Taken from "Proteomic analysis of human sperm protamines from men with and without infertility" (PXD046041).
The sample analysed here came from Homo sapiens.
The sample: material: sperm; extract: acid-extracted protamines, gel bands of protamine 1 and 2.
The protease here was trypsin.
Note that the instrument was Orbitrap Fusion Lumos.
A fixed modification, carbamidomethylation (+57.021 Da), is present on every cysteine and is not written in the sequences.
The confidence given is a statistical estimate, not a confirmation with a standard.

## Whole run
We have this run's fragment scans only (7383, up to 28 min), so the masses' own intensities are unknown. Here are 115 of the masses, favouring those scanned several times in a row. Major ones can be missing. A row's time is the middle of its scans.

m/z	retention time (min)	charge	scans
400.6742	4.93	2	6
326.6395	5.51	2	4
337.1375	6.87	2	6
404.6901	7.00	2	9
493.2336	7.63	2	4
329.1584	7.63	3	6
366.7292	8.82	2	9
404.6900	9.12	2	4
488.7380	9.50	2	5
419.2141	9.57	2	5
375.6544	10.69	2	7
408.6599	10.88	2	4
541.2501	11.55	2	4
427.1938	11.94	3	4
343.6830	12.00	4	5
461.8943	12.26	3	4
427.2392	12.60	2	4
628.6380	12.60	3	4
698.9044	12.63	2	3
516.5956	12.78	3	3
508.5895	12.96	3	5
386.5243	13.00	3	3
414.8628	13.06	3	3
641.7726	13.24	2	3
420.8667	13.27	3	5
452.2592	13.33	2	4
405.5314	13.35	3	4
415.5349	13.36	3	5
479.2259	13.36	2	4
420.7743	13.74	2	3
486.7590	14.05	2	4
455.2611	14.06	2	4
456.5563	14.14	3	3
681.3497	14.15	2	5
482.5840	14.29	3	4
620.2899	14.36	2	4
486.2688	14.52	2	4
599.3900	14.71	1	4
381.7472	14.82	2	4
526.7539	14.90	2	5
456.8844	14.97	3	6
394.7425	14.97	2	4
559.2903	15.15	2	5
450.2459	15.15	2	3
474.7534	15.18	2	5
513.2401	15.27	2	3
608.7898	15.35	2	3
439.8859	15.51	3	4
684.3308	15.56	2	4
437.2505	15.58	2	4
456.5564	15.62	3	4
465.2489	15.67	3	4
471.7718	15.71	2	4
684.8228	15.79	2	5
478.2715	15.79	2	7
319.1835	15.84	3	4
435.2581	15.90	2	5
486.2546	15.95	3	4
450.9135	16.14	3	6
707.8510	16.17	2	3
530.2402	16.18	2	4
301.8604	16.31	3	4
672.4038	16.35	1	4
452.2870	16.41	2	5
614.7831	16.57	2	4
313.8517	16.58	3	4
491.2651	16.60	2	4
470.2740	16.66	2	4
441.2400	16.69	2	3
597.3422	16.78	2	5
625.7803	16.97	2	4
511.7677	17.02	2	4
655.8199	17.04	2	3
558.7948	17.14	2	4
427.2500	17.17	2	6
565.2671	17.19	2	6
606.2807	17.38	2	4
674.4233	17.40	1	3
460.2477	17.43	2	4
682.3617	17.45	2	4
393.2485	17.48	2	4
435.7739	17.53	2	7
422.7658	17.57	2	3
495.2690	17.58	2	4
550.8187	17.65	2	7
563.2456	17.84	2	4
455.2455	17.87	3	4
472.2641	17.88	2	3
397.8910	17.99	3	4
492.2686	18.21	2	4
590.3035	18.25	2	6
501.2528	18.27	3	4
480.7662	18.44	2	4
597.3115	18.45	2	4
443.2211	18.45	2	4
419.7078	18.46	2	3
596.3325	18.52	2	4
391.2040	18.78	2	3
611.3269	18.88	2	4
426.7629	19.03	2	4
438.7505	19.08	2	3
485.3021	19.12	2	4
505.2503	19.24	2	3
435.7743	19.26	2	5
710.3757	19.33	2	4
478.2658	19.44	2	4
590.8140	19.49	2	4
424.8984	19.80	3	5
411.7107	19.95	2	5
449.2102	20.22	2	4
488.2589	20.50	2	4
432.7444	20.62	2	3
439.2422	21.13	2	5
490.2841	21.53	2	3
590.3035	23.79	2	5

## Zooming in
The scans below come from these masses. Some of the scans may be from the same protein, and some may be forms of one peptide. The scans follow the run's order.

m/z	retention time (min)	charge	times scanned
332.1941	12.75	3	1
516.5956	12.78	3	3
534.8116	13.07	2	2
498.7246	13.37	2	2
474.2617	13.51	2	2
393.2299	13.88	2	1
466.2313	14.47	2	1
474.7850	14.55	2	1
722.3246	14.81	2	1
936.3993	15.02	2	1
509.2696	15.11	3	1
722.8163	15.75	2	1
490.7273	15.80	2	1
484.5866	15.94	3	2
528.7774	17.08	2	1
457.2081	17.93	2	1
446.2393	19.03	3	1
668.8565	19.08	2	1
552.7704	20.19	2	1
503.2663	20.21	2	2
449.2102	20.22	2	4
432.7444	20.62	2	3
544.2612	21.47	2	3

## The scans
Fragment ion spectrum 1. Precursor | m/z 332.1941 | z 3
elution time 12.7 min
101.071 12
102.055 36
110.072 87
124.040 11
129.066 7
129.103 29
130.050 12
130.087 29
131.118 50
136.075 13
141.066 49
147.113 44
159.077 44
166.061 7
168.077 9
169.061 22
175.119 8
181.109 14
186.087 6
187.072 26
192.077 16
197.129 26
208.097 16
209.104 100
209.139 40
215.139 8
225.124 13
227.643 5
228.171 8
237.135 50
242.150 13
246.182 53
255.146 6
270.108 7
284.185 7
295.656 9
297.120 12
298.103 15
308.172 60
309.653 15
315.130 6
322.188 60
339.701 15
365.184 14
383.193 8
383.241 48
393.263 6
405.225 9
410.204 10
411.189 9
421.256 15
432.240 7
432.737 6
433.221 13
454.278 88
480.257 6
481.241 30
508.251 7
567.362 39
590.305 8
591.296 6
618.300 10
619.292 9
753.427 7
Labelled peaks:
147.113: y1 +K
246.182: y2 +V
383.241: y3 +H
454.278: y4 +A
227.643: y4²⁺
567.362: y5 +I
284.185: y5²⁺
753.427: y7 +GE
242.150: b2 +LQ
129.103: y1-H2O
130.087: y1-NH3
228.171: y2-H2O
339.701: y6-H2O²⁺
432.240: y8-H2O²⁺
432.737: y8-NH3²⁺
225.124: b2-NH3
410.204: b4-H2O
411.189: b4-NH3
297.120: internal QGE-H2O
308.172: internal AHV
315.130: internal QGE
322.188: internal IAH
421.256: internal IAHV
101.071: immonium Q
102.055: immonium E
110.072: immonium H
Leading candidate: LQGEIAHVK (confidence 99%)
From: Keratin, type II cytoskeletal 2 epidermal (KRT2, P35908) (or a close relative), a common contaminant

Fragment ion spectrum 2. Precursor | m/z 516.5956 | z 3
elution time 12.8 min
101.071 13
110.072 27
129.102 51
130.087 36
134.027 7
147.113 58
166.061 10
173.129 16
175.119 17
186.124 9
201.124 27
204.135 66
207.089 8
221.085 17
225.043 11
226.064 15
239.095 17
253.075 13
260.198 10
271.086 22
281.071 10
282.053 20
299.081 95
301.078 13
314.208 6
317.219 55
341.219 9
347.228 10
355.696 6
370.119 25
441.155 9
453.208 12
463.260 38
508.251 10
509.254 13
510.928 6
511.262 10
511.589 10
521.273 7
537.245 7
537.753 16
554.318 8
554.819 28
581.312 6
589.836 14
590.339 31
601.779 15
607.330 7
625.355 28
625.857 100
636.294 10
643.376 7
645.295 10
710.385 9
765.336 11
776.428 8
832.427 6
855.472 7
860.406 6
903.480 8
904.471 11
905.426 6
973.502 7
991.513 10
Labelled peaks: no ion series assigned
Leading candidate: unassigned

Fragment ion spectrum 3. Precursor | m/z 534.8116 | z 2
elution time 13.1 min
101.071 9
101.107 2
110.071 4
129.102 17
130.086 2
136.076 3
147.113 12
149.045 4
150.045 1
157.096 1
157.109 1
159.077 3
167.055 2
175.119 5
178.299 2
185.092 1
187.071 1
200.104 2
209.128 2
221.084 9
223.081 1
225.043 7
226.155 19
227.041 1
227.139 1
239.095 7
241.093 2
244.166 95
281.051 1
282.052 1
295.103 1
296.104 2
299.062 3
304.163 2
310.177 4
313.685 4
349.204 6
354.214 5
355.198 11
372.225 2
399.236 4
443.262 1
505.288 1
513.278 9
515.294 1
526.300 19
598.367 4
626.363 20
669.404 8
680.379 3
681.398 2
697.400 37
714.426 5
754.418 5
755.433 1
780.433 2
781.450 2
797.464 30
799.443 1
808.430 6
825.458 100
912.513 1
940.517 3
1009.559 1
Labelled peaks:
147.113: y1 +K
244.166: y2 +P
372.225: y3 +Q
443.262: y4 +A
912.513: y8
399.236: b3 +RLE
513.278: b4 +N
626.363: b5 +L
313.685: b5²⁺
697.400: b6 +A
349.204: b6²⁺
825.458: b7 +Q
129.102: y1-H2O
130.086: y1-NH3
226.155: y2-H2O
227.139: y2-NH3
354.214: y3-H2O
355.198: y3-NH3
680.379: b6-NH3
808.430: b7-NH3
598.367: a5
669.404: a6
797.464: a7
526.300: prec-NH3²⁺
200.104: internal AQ
101.071: immonium Q
101.107: immonium K
Leading candidate: RLENLAQPK (confidence 99%)
From: Sperm microtubule associated protein 2-like (SPMAP2L, P0DJG4)

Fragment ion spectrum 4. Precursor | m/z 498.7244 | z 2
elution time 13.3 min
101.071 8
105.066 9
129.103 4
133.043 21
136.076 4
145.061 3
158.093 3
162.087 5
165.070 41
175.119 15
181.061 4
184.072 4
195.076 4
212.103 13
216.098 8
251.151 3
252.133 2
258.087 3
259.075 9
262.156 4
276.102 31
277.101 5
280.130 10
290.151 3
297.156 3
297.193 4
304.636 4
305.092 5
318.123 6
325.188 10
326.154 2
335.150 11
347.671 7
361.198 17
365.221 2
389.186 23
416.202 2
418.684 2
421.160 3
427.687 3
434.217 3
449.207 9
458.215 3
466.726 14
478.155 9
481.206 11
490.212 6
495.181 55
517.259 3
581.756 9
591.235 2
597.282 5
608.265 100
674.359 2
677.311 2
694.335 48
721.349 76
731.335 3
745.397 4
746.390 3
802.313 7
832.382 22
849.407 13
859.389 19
Labelled peaks:
175.119: y1 +R
335.150: y2 +C
495.181: y3 +C
608.265: y4 +I
304.636: y4²⁺
721.349: y5 +I
849.407: y6 +Q
276.102: b2 +M[+15.9949]Q
389.186: b3 +I
158.093: y1-NH3
318.123: y2-NH3
478.155: y3-NH3
591.235: y4-NH3
832.382: y6-NH3
212.103: b2-CH4SO
259.075: b2-NH3
325.188: b3-CH4SO
466.726: prec-CH4SO²⁺
490.212: prec-NH3²⁺
101.071: immonium Q
133.043: immonium C(cam)
Leading candidate: M[+15.9949]QIICCR (confidence 99%)
From: Acrosomal protein SP-10 (ACRV1, P26436)

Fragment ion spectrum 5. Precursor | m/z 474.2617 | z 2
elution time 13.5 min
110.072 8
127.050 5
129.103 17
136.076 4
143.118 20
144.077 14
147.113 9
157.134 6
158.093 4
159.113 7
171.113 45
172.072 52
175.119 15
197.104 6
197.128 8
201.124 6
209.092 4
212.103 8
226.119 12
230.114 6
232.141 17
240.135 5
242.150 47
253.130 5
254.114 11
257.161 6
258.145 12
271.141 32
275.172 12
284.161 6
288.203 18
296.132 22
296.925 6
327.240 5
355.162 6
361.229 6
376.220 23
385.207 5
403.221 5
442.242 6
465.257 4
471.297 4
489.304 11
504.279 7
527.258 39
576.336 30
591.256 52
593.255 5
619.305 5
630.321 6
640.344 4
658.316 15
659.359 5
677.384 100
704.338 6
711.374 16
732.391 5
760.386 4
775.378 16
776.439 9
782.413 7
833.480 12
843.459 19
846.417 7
Labelled peaks:
147.113: y1 +K
275.172: y2 +Q
376.220: y3 +T
489.304: y4 +L
576.336: y5 +S
677.384: y6 +T
833.480: y8 +GV
172.072: b2 +NG
271.141: b3 +V
129.103: y1-H2O
257.161: y2-H2O
258.145: y2-NH3
471.297: y4-H2O
253.130: b3-H2O
254.114: b3-NH3
355.162: b4-NH3
144.077: a2
465.257: prec-H2O²⁺
403.221: internal TSLT
Leading candidate: NGVTSLTQK (confidence 99%)
From: Outer dense fiber protein 2 (ODF2, Q5BJF6)
Apparently also in the isolation window: GRLDSELR [z=2] - y1 175.119, y2 288.203, b4 442.242, y4 504.279, y5 619.305, b6 658.316, y6 732.391

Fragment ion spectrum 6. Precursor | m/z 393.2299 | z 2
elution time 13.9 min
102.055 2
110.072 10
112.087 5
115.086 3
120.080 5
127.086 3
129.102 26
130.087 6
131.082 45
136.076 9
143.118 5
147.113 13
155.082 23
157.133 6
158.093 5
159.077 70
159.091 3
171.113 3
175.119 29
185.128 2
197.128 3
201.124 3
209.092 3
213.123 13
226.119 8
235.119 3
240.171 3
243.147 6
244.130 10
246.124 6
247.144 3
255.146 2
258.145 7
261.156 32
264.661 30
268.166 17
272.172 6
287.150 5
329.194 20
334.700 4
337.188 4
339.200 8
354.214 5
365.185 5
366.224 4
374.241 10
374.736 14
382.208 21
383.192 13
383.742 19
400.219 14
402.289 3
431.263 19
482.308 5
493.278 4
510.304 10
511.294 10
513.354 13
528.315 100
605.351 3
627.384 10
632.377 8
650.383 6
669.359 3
Labelled peaks:
147.113: y1 +K
261.156: y2 +N
374.241: y3 +L
431.263: y4 +G
528.315: y5 +P
264.661: y5²⁺
627.384: y6 +V
159.077: b2 +SA
258.145: b3 +V
129.102: y1-H2O
130.087: y1-NH3
243.147: y2-H2O
244.130: y2-NH3
337.188: b4-H2O
131.082: a2
127.086: internal PG-CO
143.118: internal AV-CO
155.082: internal PG
171.113: internal AV
197.128: internal VP
268.166: internal AVP
382.208: internal PGLN
Leading candidate: SAVPGLNK (confidence 99%)
From: Ciliary microtubule inner protein 1 (CIMIP1, Q9H1P6)

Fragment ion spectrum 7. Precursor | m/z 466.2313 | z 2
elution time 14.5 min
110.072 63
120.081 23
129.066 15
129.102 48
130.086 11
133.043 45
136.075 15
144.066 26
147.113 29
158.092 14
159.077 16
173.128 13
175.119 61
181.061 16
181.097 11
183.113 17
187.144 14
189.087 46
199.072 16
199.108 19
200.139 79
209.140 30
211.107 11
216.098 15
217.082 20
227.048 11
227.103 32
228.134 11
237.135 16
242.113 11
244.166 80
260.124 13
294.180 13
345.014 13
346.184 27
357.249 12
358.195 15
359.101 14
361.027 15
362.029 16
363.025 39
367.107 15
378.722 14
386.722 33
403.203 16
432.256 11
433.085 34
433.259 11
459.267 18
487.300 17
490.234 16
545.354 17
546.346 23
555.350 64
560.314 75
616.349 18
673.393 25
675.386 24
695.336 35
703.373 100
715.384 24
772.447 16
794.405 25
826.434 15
Labelled peaks:
147.113: y1 +K
244.166: y2 +P
357.249: y3 +L
555.350: y5 +PT
715.384: y6 +C
358.195: y6²⁺
217.082: b2 +DT
129.102: y1-H2O
130.086: y1-NH3
199.072: b2-H2O
359.101: b3-H2O
189.087: a2
133.043: immonium C(cam)
Leading candidate: DTCPTLPK (confidence 99%)
From: Sperm-associated microtubule inner protein 10 (SPMIP10, Q6ZNM6)

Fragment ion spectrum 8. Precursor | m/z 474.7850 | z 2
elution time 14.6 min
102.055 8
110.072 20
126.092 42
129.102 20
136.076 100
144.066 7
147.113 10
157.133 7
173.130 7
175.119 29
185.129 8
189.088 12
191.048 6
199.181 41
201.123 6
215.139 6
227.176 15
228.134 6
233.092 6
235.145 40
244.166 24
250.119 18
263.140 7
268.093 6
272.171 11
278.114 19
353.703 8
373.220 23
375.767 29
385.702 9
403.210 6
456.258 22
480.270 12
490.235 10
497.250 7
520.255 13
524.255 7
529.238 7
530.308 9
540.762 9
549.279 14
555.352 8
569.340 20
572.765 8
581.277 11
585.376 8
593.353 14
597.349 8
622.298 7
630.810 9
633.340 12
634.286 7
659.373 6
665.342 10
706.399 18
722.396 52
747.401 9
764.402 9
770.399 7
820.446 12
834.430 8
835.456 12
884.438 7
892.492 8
Labelled peaks:
175.119: y1 +R
272.171: y2 +P
480.270: y4 +AH
593.353: y5 +L
722.396: y6 +E
227.176: b2 +II
199.181: a2
102.055: immonium E
110.072: immonium H
Leading candidate: IIELAHPR (confidence 99%)
From: Sperm microtubule associated protein 2-like (SPMAP2L, P0DJG4)

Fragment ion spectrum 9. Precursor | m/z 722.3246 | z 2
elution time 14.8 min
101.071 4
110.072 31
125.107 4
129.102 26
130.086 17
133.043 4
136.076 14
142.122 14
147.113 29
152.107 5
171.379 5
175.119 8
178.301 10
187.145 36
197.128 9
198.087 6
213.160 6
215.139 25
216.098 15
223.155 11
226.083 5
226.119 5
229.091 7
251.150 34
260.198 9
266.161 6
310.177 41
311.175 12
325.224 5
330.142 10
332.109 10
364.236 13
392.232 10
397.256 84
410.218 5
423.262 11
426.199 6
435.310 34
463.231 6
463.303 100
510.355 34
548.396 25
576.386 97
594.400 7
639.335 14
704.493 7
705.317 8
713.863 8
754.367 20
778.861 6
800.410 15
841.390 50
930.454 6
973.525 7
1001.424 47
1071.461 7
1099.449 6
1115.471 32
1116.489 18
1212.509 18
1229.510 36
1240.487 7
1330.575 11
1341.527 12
Labelled peaks:
147.113: y1 +K
310.177: y2 +Y
423.262: y3 +L
639.335: y5 +ES
754.367: y6 +D
841.390: y7 +S
1001.424: y8 +C
1115.471: y9 +N
1229.510: y10 +N
1330.575: y11 +T
215.139: b2 +LT
129.102: y1-H2O
130.086: y1-NH3
197.128: b2-H2O
311.175: b3-H2O
426.199: b4-NH3
187.145: a2
330.142: internal TNN
332.109: internal SDE
133.043: immonium C(cam)
136.076: immonium Y
Leading candidate: LTNNCSDESLYK (confidence 99%)
From: Sperm-associated microtubule inner protein 10 (SPMIP10, Q6ZNM6)

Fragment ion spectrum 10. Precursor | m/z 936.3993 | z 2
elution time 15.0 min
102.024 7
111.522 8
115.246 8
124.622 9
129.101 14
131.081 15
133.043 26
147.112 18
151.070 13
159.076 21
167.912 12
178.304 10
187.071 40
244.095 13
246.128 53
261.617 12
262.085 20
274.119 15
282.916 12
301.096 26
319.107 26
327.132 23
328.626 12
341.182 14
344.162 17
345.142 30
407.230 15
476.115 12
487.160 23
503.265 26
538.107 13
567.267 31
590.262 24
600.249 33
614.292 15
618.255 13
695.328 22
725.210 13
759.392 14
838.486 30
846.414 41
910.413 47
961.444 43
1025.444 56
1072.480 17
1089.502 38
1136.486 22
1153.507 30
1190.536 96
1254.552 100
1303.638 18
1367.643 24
Labelled peaks:
147.112: y1 +K
407.230: y3 +M[+15.9949]L
567.267: y4 +C
695.328: y5 +Q
910.413: y7 +SQ
1025.444: y8 +N[+0.9840]
1153.507: y9 +Q
1254.552: y10 +T
1367.643: y11 +I
187.071: b2 +GE
244.095: b3 +G
345.142: b4 +T
618.255: b6 +CI
129.101: y1-H2O
503.265: y4-CH4SO
846.414: y7-CH4SO
961.444: y8-CH4SO
1089.502: y9-CH4SO
1136.486: y9-NH3
1303.638: y11-CH4SO
327.132: b4-H2O
487.160: b5-H2O
600.249: b6-H2O
159.076: a2
590.262: a6
262.085: internal TC
301.096: internal GTC-H2O
319.107: internal GTC
133.043: immonium C(cam)
Leading candidate: GEGTCITQN[+0.9840]SQQCM[+15.9949]LK (confidence 98%)
From: Acrosomal protein SP-10 (ACRV1, P26436)

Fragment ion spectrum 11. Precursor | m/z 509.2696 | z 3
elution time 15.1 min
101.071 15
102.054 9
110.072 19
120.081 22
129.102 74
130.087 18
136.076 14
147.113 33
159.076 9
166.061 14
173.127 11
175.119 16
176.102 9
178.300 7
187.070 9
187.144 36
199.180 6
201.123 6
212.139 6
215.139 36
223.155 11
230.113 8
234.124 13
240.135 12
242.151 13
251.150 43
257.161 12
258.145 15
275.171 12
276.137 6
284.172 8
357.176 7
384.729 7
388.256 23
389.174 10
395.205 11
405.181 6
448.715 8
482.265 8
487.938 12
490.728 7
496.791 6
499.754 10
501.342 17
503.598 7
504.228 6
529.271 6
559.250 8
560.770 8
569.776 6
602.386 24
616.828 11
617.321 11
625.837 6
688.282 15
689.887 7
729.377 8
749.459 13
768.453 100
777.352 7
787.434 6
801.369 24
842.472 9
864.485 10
Labelled peaks:
147.113: y1 +K
275.171: y2 +Q
388.256: y3 +L
501.342: y4 +I
602.386: y5 +T
749.459: y6 +F
864.485: y7 +D
496.791: y8²⁺ +K
625.837: y10²⁺ +EE
689.887: y11²⁺ +K
276.137: b2 +M[+15.9949]K
405.181: b3 +E
777.352: b6 +EKD
389.174: b6²⁺
569.776: b9²⁺ +FTI
129.102: y1-H2O
130.087: y1-NH3
257.161: y2-H2O
258.145: y2-NH3
616.828: y10-H2O²⁺
212.139: b2-CH4SO
504.228: b8-H2O²⁺
560.770: b9-H2O²⁺
617.321: b10-H2O²⁺
487.938: prec-CH4SO³⁺
503.598: prec-NH3³⁺
101.071: immonium Q
102.054: immonium E
120.081: immonium F
Leading candidate: M[+15.9949]KEEKDFTILQK (confidence 99%)
From: Outer dense fiber protein 2 (ODF2, Q5BJF6)

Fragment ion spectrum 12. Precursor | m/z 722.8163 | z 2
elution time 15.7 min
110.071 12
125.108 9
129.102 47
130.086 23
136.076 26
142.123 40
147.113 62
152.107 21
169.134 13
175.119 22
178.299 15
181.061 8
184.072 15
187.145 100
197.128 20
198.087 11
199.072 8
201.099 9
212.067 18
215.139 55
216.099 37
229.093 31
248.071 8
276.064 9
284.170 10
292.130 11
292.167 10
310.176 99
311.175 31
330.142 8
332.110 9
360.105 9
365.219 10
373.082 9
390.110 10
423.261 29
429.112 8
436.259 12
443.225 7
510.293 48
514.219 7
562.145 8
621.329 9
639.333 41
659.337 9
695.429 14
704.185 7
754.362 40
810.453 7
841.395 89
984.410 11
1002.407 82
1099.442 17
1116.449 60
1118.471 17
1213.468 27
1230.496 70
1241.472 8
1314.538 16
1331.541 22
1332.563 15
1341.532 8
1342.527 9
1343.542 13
Compared with scan 9, this peptide measures about 0.98 Da heavier. Shared peaks include that scan's b2, y1, y2, y3, y5, y6 and y7. Shifted by that mass: scan 9's y9 to 1116.449, y10 to 1230.496, y11 to 1331.541.
Labelled peaks:
147.113: y1 +K
310.176: y2 +Y
423.261: y3 +L
510.293: y4 +S
639.333: y5 +E
754.362: y6 +D
841.395: y7 +S
1116.449: y9 +N[+0.9840]C
1230.496: y10 +N
1331.541: y11 +T
215.139: b2 +LT
129.102: y1-H2O
130.086: y1-NH3
292.167: y2-H2O
621.329: y5-H2O
1213.468: y10-NH3
197.128: b2-H2O
311.175: b3-H2O
187.145: a2
198.087: internal TN-H2O
216.099: internal TN
248.071: internal CS
276.064: internal N[+0.9840]C
332.110: internal SDE
390.110: internal NN[+0.9840]C
136.076: immonium Y
Leading candidate: LTNN[+0.9840]CSDESLYK (confidence 60%)
From: Sperm-associated microtubule inner protein 10 (SPMIP10, Q6ZNM6), if the peptide is right

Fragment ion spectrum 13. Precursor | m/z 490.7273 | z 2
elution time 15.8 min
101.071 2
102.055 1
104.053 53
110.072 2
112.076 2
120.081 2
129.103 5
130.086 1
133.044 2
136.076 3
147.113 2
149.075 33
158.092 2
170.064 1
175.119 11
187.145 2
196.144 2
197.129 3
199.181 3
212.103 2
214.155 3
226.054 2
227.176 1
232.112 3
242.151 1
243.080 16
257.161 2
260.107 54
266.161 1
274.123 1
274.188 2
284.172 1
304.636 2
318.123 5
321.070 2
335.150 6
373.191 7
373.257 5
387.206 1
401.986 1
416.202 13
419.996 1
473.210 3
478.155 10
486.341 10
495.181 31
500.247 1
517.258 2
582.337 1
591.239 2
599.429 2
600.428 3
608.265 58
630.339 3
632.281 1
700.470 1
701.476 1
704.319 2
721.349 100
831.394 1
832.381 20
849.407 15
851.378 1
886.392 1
Against scan 4, this peptide measures about 15.99 Da lighter. The peaks in common include scan 4's y1, y2, y3, y4, y4²⁺, y5 and y6. Moved by the same mass: scan 4's b2 to 260.107, b3 to 373.191.
Labelled peaks:
175.119: y1 +R
335.150: y2 +C
495.181: y3 +C
608.265: y4 +I
304.636: y4²⁺
721.349: y5 +I
849.407: y6 +Q
260.107: b2 +MQ
373.191: b3 +I
158.092: y1-NH3
318.123: y2-NH3
478.155: y3-NH3
591.239: y4-NH3
704.319: y5-NH3
832.381: y6-NH3
243.080: b2-NH3
232.112: a2
199.181: internal II-CO
214.155: internal QI-CO
227.176: internal II
242.151: internal QI
274.123: internal IC
321.070: internal CC
387.206: internal IIC
101.071: immonium Q
104.053: immonium M
133.044: immonium C(cam)
Leading candidate: MQIICCR (confidence 99%)
From: Acrosomal protein SP-10 (ACRV1, P26436)
Apparently also in the isolation window: M[+15.9949]KTSESSTILVVR [z=3] - y2 274.188, y3 373.257, y4 486.341, y5 599.429, y6 700.470

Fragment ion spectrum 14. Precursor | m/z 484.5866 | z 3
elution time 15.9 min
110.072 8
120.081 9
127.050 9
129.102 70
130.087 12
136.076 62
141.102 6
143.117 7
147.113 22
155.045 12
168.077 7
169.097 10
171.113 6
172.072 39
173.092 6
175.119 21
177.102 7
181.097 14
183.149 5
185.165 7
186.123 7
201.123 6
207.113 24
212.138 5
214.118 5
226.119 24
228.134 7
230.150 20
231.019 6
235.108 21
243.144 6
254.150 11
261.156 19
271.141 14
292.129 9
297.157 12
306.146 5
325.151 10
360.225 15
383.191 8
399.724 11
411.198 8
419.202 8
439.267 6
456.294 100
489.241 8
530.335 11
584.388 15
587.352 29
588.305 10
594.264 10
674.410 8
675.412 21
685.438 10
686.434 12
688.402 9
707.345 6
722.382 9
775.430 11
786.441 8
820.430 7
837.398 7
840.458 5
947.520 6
Labelled peaks:
147.113: y1 +K
261.156: y2 +N
360.225: y3 +V
530.335: y5 +GI
587.352: y6 +G
688.402: y7 +T
775.430: y8 +S
947.520: y10 +AT
172.072: b2 +GN
271.141: b3 +V
129.102: y1-H2O
130.087: y1-NH3
155.045: b2-NH3
325.151: b4-NH3
243.144: a3
228.134: internal GGI
306.146: internal AYA
136.076: immonium Y
Leading candidate: GNVAYATSTGGIVNK (confidence 99%)
From: Isoaspartyl peptidase/L-asparaginase (ASRGL1, Q7L266)

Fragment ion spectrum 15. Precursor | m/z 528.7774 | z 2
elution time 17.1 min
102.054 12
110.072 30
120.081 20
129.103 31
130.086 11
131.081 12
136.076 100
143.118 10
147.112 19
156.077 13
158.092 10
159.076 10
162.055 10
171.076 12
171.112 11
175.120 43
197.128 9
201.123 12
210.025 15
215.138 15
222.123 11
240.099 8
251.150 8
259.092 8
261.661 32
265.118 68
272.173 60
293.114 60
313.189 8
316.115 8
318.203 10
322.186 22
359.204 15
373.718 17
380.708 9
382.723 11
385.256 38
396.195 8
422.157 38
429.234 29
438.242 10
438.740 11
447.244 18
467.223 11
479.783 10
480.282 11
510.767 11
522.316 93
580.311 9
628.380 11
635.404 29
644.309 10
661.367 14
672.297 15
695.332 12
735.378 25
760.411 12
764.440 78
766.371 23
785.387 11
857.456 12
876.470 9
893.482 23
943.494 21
Labelled peaks:
175.120: y1 +R
272.173: y2 +P
385.256: y3 +L
522.316: y4 +H
261.661: y4²⁺
635.404: y5 +I
318.203: y5²⁺
764.440: y6 +E
382.723: y6²⁺
893.482: y7 +E
447.244: y7²⁺
293.114: b2 +YE
422.157: b3 +E
672.297: b5 +IH
785.387: b6 +L
158.092: y1-NH3
373.718: y6-H2O²⁺
876.470: y7-NH3
438.242: y7-H2O²⁺
438.740: y7-NH3²⁺
265.118: a2
644.309: a5
251.150: internal IH
259.092: internal EE
102.054: immonium E
110.072: immonium H
136.076: immonium Y
Leading candidate: YEEIHLPR (confidence 99%)
From: Sperm-associated microtubule inner protein 10 (SPMIP10, Q6ZNM6)

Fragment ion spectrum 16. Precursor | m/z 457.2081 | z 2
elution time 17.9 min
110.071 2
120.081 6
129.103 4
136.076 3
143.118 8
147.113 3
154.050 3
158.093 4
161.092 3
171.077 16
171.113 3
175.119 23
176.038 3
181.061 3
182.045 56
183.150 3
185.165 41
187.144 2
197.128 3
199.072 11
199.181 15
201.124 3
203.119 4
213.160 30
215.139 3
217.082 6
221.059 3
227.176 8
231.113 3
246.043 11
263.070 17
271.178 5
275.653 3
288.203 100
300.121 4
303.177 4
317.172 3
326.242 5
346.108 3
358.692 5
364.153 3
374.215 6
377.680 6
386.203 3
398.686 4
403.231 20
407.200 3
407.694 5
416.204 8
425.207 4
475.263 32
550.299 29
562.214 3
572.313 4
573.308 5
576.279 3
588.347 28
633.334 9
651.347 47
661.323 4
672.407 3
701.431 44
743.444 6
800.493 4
Labelled peaks:
175.119: y1 +R
288.203: y2 +L
403.231: y3 +D
550.299: y4 +F
275.653: y4²⁺
651.347: y5 +T
263.070: b2 +DM[+15.9949]
158.093: y1-NH3
271.178: y2-NH3
386.203: y3-NH3
633.334: y5-H2O
317.172: y5-H2O²⁺
199.072: b2-CH4SO
300.121: b3-CH4SO
346.108: b3-H2O
562.214: b5-CH4SO
425.207: prec-CH4SO²⁺
364.153: internal TFD
120.081: immonium F
Leading candidate: DM[+15.9949]TFDLR (confidence 99%)
From: Prostate and testis expressed protein 3 (PATE3, B3GLJ2)

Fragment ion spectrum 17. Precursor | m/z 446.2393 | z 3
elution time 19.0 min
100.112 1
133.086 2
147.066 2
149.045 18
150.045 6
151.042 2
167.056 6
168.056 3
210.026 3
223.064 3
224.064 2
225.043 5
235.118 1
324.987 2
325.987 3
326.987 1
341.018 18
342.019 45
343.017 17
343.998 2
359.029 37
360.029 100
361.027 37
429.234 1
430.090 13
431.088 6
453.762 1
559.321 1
Labelled peaks:
559.321: y5
453.762: y8²⁺ +PLH
Leading candidate: IADMPLHSPLSR (confidence 60%)
From: Sperm-associated microtubule inner protein 10 (SPMIP10, Q6ZNM6), if the peptide is right

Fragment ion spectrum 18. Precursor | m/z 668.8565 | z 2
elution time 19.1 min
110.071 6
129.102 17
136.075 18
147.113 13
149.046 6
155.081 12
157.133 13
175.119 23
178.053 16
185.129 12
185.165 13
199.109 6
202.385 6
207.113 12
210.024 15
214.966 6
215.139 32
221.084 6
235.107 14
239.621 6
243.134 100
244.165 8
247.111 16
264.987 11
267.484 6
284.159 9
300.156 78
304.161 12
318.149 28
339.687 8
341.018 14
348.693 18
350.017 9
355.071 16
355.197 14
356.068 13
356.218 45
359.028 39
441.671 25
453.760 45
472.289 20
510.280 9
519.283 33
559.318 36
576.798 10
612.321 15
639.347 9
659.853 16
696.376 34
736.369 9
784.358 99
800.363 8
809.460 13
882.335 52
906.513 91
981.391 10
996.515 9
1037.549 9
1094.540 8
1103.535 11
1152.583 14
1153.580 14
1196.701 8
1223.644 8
Labelled peaks:
175.119: y1 +R
472.289: y4 +PLS
559.318: y5 +S
696.376: y6 +H
348.693: y6²⁺
809.460: y7 +L
906.513: y8 +P
453.760: y8²⁺
1037.549: y9 +M
519.283: y9²⁺
1152.583: y10 +D
576.798: y10²⁺
612.321: y11²⁺ +A
185.129: b2 +IA
300.156: b3 +D
339.687: y6-H2O²⁺
510.280: y9-H2O²⁺
157.133: a2
659.853: prec-H2O²⁺
110.071: immonium H
1153.580: y10 isotope
Leading candidate: IADMPLHSPLSR (confidence 99%)
From: Sperm-associated microtubule inner protein 10 (SPMIP10, Q6ZNM6)

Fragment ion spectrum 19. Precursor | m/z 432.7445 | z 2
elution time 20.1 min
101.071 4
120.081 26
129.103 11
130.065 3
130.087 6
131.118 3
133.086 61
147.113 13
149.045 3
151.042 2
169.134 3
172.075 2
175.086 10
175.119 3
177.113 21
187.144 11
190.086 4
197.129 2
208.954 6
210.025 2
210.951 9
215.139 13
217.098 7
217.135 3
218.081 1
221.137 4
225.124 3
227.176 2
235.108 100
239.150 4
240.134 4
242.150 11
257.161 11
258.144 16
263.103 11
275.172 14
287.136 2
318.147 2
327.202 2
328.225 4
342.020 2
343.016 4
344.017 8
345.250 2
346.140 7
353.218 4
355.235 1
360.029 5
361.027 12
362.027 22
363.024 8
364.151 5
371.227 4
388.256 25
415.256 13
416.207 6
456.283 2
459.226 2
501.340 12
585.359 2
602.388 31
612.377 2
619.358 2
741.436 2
Relative to scan 11, this peptide measures about 661.31 Da lighter. Recurring here: that scan's y1, y2, y3, y4 and y5.
Labelled peaks:
147.113: y1 +K
275.172: y2 +Q
388.256: y3 +L
501.340: y4 +I
602.388: y5 +T
263.103: b2 +DF
364.151: b3 +T
129.103: y1-H2O
130.087: y1-NH3
257.161: y2-H2O
258.144: y2-NH3
371.227: y3-NH3
585.359: y5-NH3
346.140: b3-H2O
459.226: b4-H2O
235.108: a2
187.144: internal TI-CO
197.129: internal TI-H2O
215.139: internal TI
227.176: internal IL
242.150: internal LQ
328.225: internal TIL
355.235: internal ILQ
456.283: internal TILQ
101.071: immonium Q
120.081: immonium F
Leading candidate: DFTILQK (confidence 99%)
From: Outer dense fiber protein 2 (ODF2, Q5BJF6)

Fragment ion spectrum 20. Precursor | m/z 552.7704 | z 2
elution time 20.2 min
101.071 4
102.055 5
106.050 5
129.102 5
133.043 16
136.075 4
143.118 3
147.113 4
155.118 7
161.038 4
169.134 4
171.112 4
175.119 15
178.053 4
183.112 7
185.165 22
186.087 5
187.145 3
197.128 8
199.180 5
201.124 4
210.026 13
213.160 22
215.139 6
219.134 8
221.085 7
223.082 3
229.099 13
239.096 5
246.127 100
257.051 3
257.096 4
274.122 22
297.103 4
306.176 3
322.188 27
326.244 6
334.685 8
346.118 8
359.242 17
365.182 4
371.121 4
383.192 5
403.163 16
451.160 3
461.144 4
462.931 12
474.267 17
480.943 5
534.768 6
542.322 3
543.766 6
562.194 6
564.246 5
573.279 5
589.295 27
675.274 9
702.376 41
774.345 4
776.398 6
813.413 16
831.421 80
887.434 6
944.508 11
Labelled peaks:
175.119: y1 +R
359.242: y3 +AI
474.267: y4 +D
589.295: y5 +D
702.376: y6 +L
831.421: y7 +E
944.508: y8 +L
274.122: b2 +CL
403.163: b3 +E
813.413: y7-H2O
133.043: a1
246.127: a2
543.766: prec-H2O²⁺
102.055: immonium E
Leading candidate: CLELDDAIR (confidence 99%)
From: Ciliary microtubule inner protein 1 (CIMIP1, Q9H1P6)

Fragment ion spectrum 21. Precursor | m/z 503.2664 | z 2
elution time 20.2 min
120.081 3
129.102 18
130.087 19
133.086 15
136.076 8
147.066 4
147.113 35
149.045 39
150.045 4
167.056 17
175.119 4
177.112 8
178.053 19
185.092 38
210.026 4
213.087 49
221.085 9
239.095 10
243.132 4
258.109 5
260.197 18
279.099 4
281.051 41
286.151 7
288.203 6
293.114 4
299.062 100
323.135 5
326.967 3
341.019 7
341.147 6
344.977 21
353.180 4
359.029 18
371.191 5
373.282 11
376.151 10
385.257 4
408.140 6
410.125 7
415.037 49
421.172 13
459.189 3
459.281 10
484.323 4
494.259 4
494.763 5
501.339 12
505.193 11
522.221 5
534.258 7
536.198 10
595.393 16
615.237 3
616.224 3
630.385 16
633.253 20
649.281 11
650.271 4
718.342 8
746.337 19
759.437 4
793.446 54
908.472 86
Labelled peaks:
147.113: y1 +K
260.197: y2 +L
373.282: y3 +L
501.339: y4 +Q
630.385: y5 +E
376.151: b3 +DM[+15.9949]L
505.193: b4 +E
633.253: b5 +Q
746.337: b6 +L
129.102: y1-H2O
130.087: y1-NH3
615.237: b5-H2O
616.224: b5-NH3
718.342: a6
494.259: prec-H2O²⁺
494.763: prec-NH3²⁺
Leading candidate: DM[+15.9949]LEQLLK (confidence 99%)
From: Disheveled-associated activator of morphogenesis 1 (DAAM1, Q9Y4D1) (or a close relative)

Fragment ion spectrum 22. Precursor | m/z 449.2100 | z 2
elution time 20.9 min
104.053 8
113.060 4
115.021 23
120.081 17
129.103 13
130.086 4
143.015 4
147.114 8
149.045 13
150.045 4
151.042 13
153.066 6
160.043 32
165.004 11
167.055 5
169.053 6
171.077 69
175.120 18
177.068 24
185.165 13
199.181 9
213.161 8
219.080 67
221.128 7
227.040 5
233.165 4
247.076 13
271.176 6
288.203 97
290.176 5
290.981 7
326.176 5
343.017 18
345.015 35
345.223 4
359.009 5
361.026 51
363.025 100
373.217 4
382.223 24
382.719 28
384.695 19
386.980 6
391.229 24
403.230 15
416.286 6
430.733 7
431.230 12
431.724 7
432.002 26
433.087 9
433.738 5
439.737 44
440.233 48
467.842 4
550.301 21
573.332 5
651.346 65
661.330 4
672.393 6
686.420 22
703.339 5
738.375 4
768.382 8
Relative to scan 16, the neutral mass is about 16.00 Da lighter. Shared peaks include scan 16's y1, y2, y3, y4 and y5. Moved by the same mass: that scan's b2 to 247.076.
Labelled peaks:
175.120: y1 +R
288.203: y2 +L
403.230: y3 +D
550.301: y4 +F
651.346: y5 +T
326.176: y5²⁺
247.076: b2 +DM
271.176: y2-NH3
219.080: a2
104.053: immonium M
120.081: immonium F
Leading candidate: DMTFDLR (confidence 98%)
From: Prostate and testis expressed protein 3 (PATE3, B3GLJ2)

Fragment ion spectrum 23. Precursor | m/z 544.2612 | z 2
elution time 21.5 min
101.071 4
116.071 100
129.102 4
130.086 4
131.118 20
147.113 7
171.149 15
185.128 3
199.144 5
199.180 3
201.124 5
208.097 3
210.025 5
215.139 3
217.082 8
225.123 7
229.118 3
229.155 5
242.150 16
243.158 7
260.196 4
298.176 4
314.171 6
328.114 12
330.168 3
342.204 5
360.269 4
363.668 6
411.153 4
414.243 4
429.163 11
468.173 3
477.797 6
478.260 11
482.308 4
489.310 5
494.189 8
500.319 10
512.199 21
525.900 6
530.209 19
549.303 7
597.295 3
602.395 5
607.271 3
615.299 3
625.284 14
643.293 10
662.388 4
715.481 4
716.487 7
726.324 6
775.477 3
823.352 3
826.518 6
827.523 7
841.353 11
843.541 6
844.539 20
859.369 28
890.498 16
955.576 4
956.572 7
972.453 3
Labelled peaks:
116.071: y1 +P
229.155: y2 +L
328.114: b3 +PDD
429.163: b4 +T
530.209: b5 +T
643.293: b6 +I
859.369: b8 +TD
972.453: b9 +L
411.153: b4-H2O
512.199: b5-H2O
625.284: b6-H2O
726.324: b7-H2O
841.353: b8-H2O
615.299: a6
201.124: internal DL-CO
215.139: internal TI
217.082: internal DT
229.118: internal DL
330.168: internal ITD
Leading candidate: PDDTTITDLP (confidence 99%)
From: Isoaspartyl peptidase/L-asparaginase (ASRGL1, Q7L266)

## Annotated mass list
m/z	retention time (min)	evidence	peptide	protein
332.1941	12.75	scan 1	LQGEIAHVK	KRT2 (or a close relative), a contaminant
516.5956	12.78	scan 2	unlabelled	-
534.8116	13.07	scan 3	RLENLAQPK	SPMAP2L
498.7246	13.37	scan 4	M[+15.9949]QIICCR	ACRV1
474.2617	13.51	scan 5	NGVTSLTQK	ODF2
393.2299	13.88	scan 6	SAVPGLNK	CIMIP1
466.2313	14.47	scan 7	DTCPTLPK	SPMIP10
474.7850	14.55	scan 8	IIELAHPR	SPMAP2L
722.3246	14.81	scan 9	LTNNCSDESLYK	SPMIP10
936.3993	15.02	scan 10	GEGTCITQN[+0.9840]SQQCM[+15.9949]LK	ACRV1
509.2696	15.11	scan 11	M[+15.9949]KEEKDFTILQK	ODF2
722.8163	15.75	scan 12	LTNN[+0.9840]CSDESLYK (uncertain)	SPMIP10, if the peptide is right
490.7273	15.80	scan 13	MQIICCR	ACRV1
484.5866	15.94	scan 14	GNVAYATSTGGIVNK	ASRGL1
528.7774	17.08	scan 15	YEEIHLPR	SPMIP10
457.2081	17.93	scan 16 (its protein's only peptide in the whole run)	DM[+15.9949]TFDLR	PATE3 (rests on one peptide)
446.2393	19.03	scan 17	IADMPLHSPLSR (uncertain)	SPMIP10, if the peptide is right
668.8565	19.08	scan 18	IADMPLHSPLSR	SPMIP10
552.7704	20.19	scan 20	CLELDDAIR	CIMIP1
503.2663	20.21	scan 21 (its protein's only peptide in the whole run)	DM[+15.9949]LEQLLK	DAAM1 (or a close relative) (rests on one peptide)
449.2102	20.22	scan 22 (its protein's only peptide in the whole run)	DMTFDLR	PATE3 (rests on one peptide)
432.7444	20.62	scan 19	DFTILQK	ODF2
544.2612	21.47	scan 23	PDDTTITDLP	ASRGL1

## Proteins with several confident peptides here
- Scans 3 and 8: 2 peptides of Sperm microtubule associated protein 2-like (SPMAP2L, P0DJG4). These scans cover residues 223-231 and 343-350 of its 465 residues.
- Scans 4, 10 and 13: 2 peptides of Acrosomal protein SP-10 (ACRV1, P26436). These scans cover residues 205-220 and 251-257 of its 265 residues.
- Scans 5, 11 and 19: 3 peptides of Outer dense fiber protein 2 (ODF2, Q5BJF6). These scans cover residues 18-26 and 186-197 of its 829 residues.
- Scans 6 and 20: 2 peptides of Ciliary microtubule inner protein 1 (CIMIP1, Q9H1P6). These scans cover residues 103-119 of its 137 residues.
- Scans 7, 9, 15 and 18: 4 peptides of Sperm-associated microtubule inner protein 10 (SPMIP10, Q6ZNM6). These scans cover residues 6-25, 30-37 and 108-119 of its 134 residues. Scans 12 and 17 may belong here too.
- Scans 14 and 23: 2 peptides of Isoaspartyl peptidase/L-asparaginase (ASRGL1, Q7L266). These scans cover residues 178-192 and 299-308 of its 308 residues.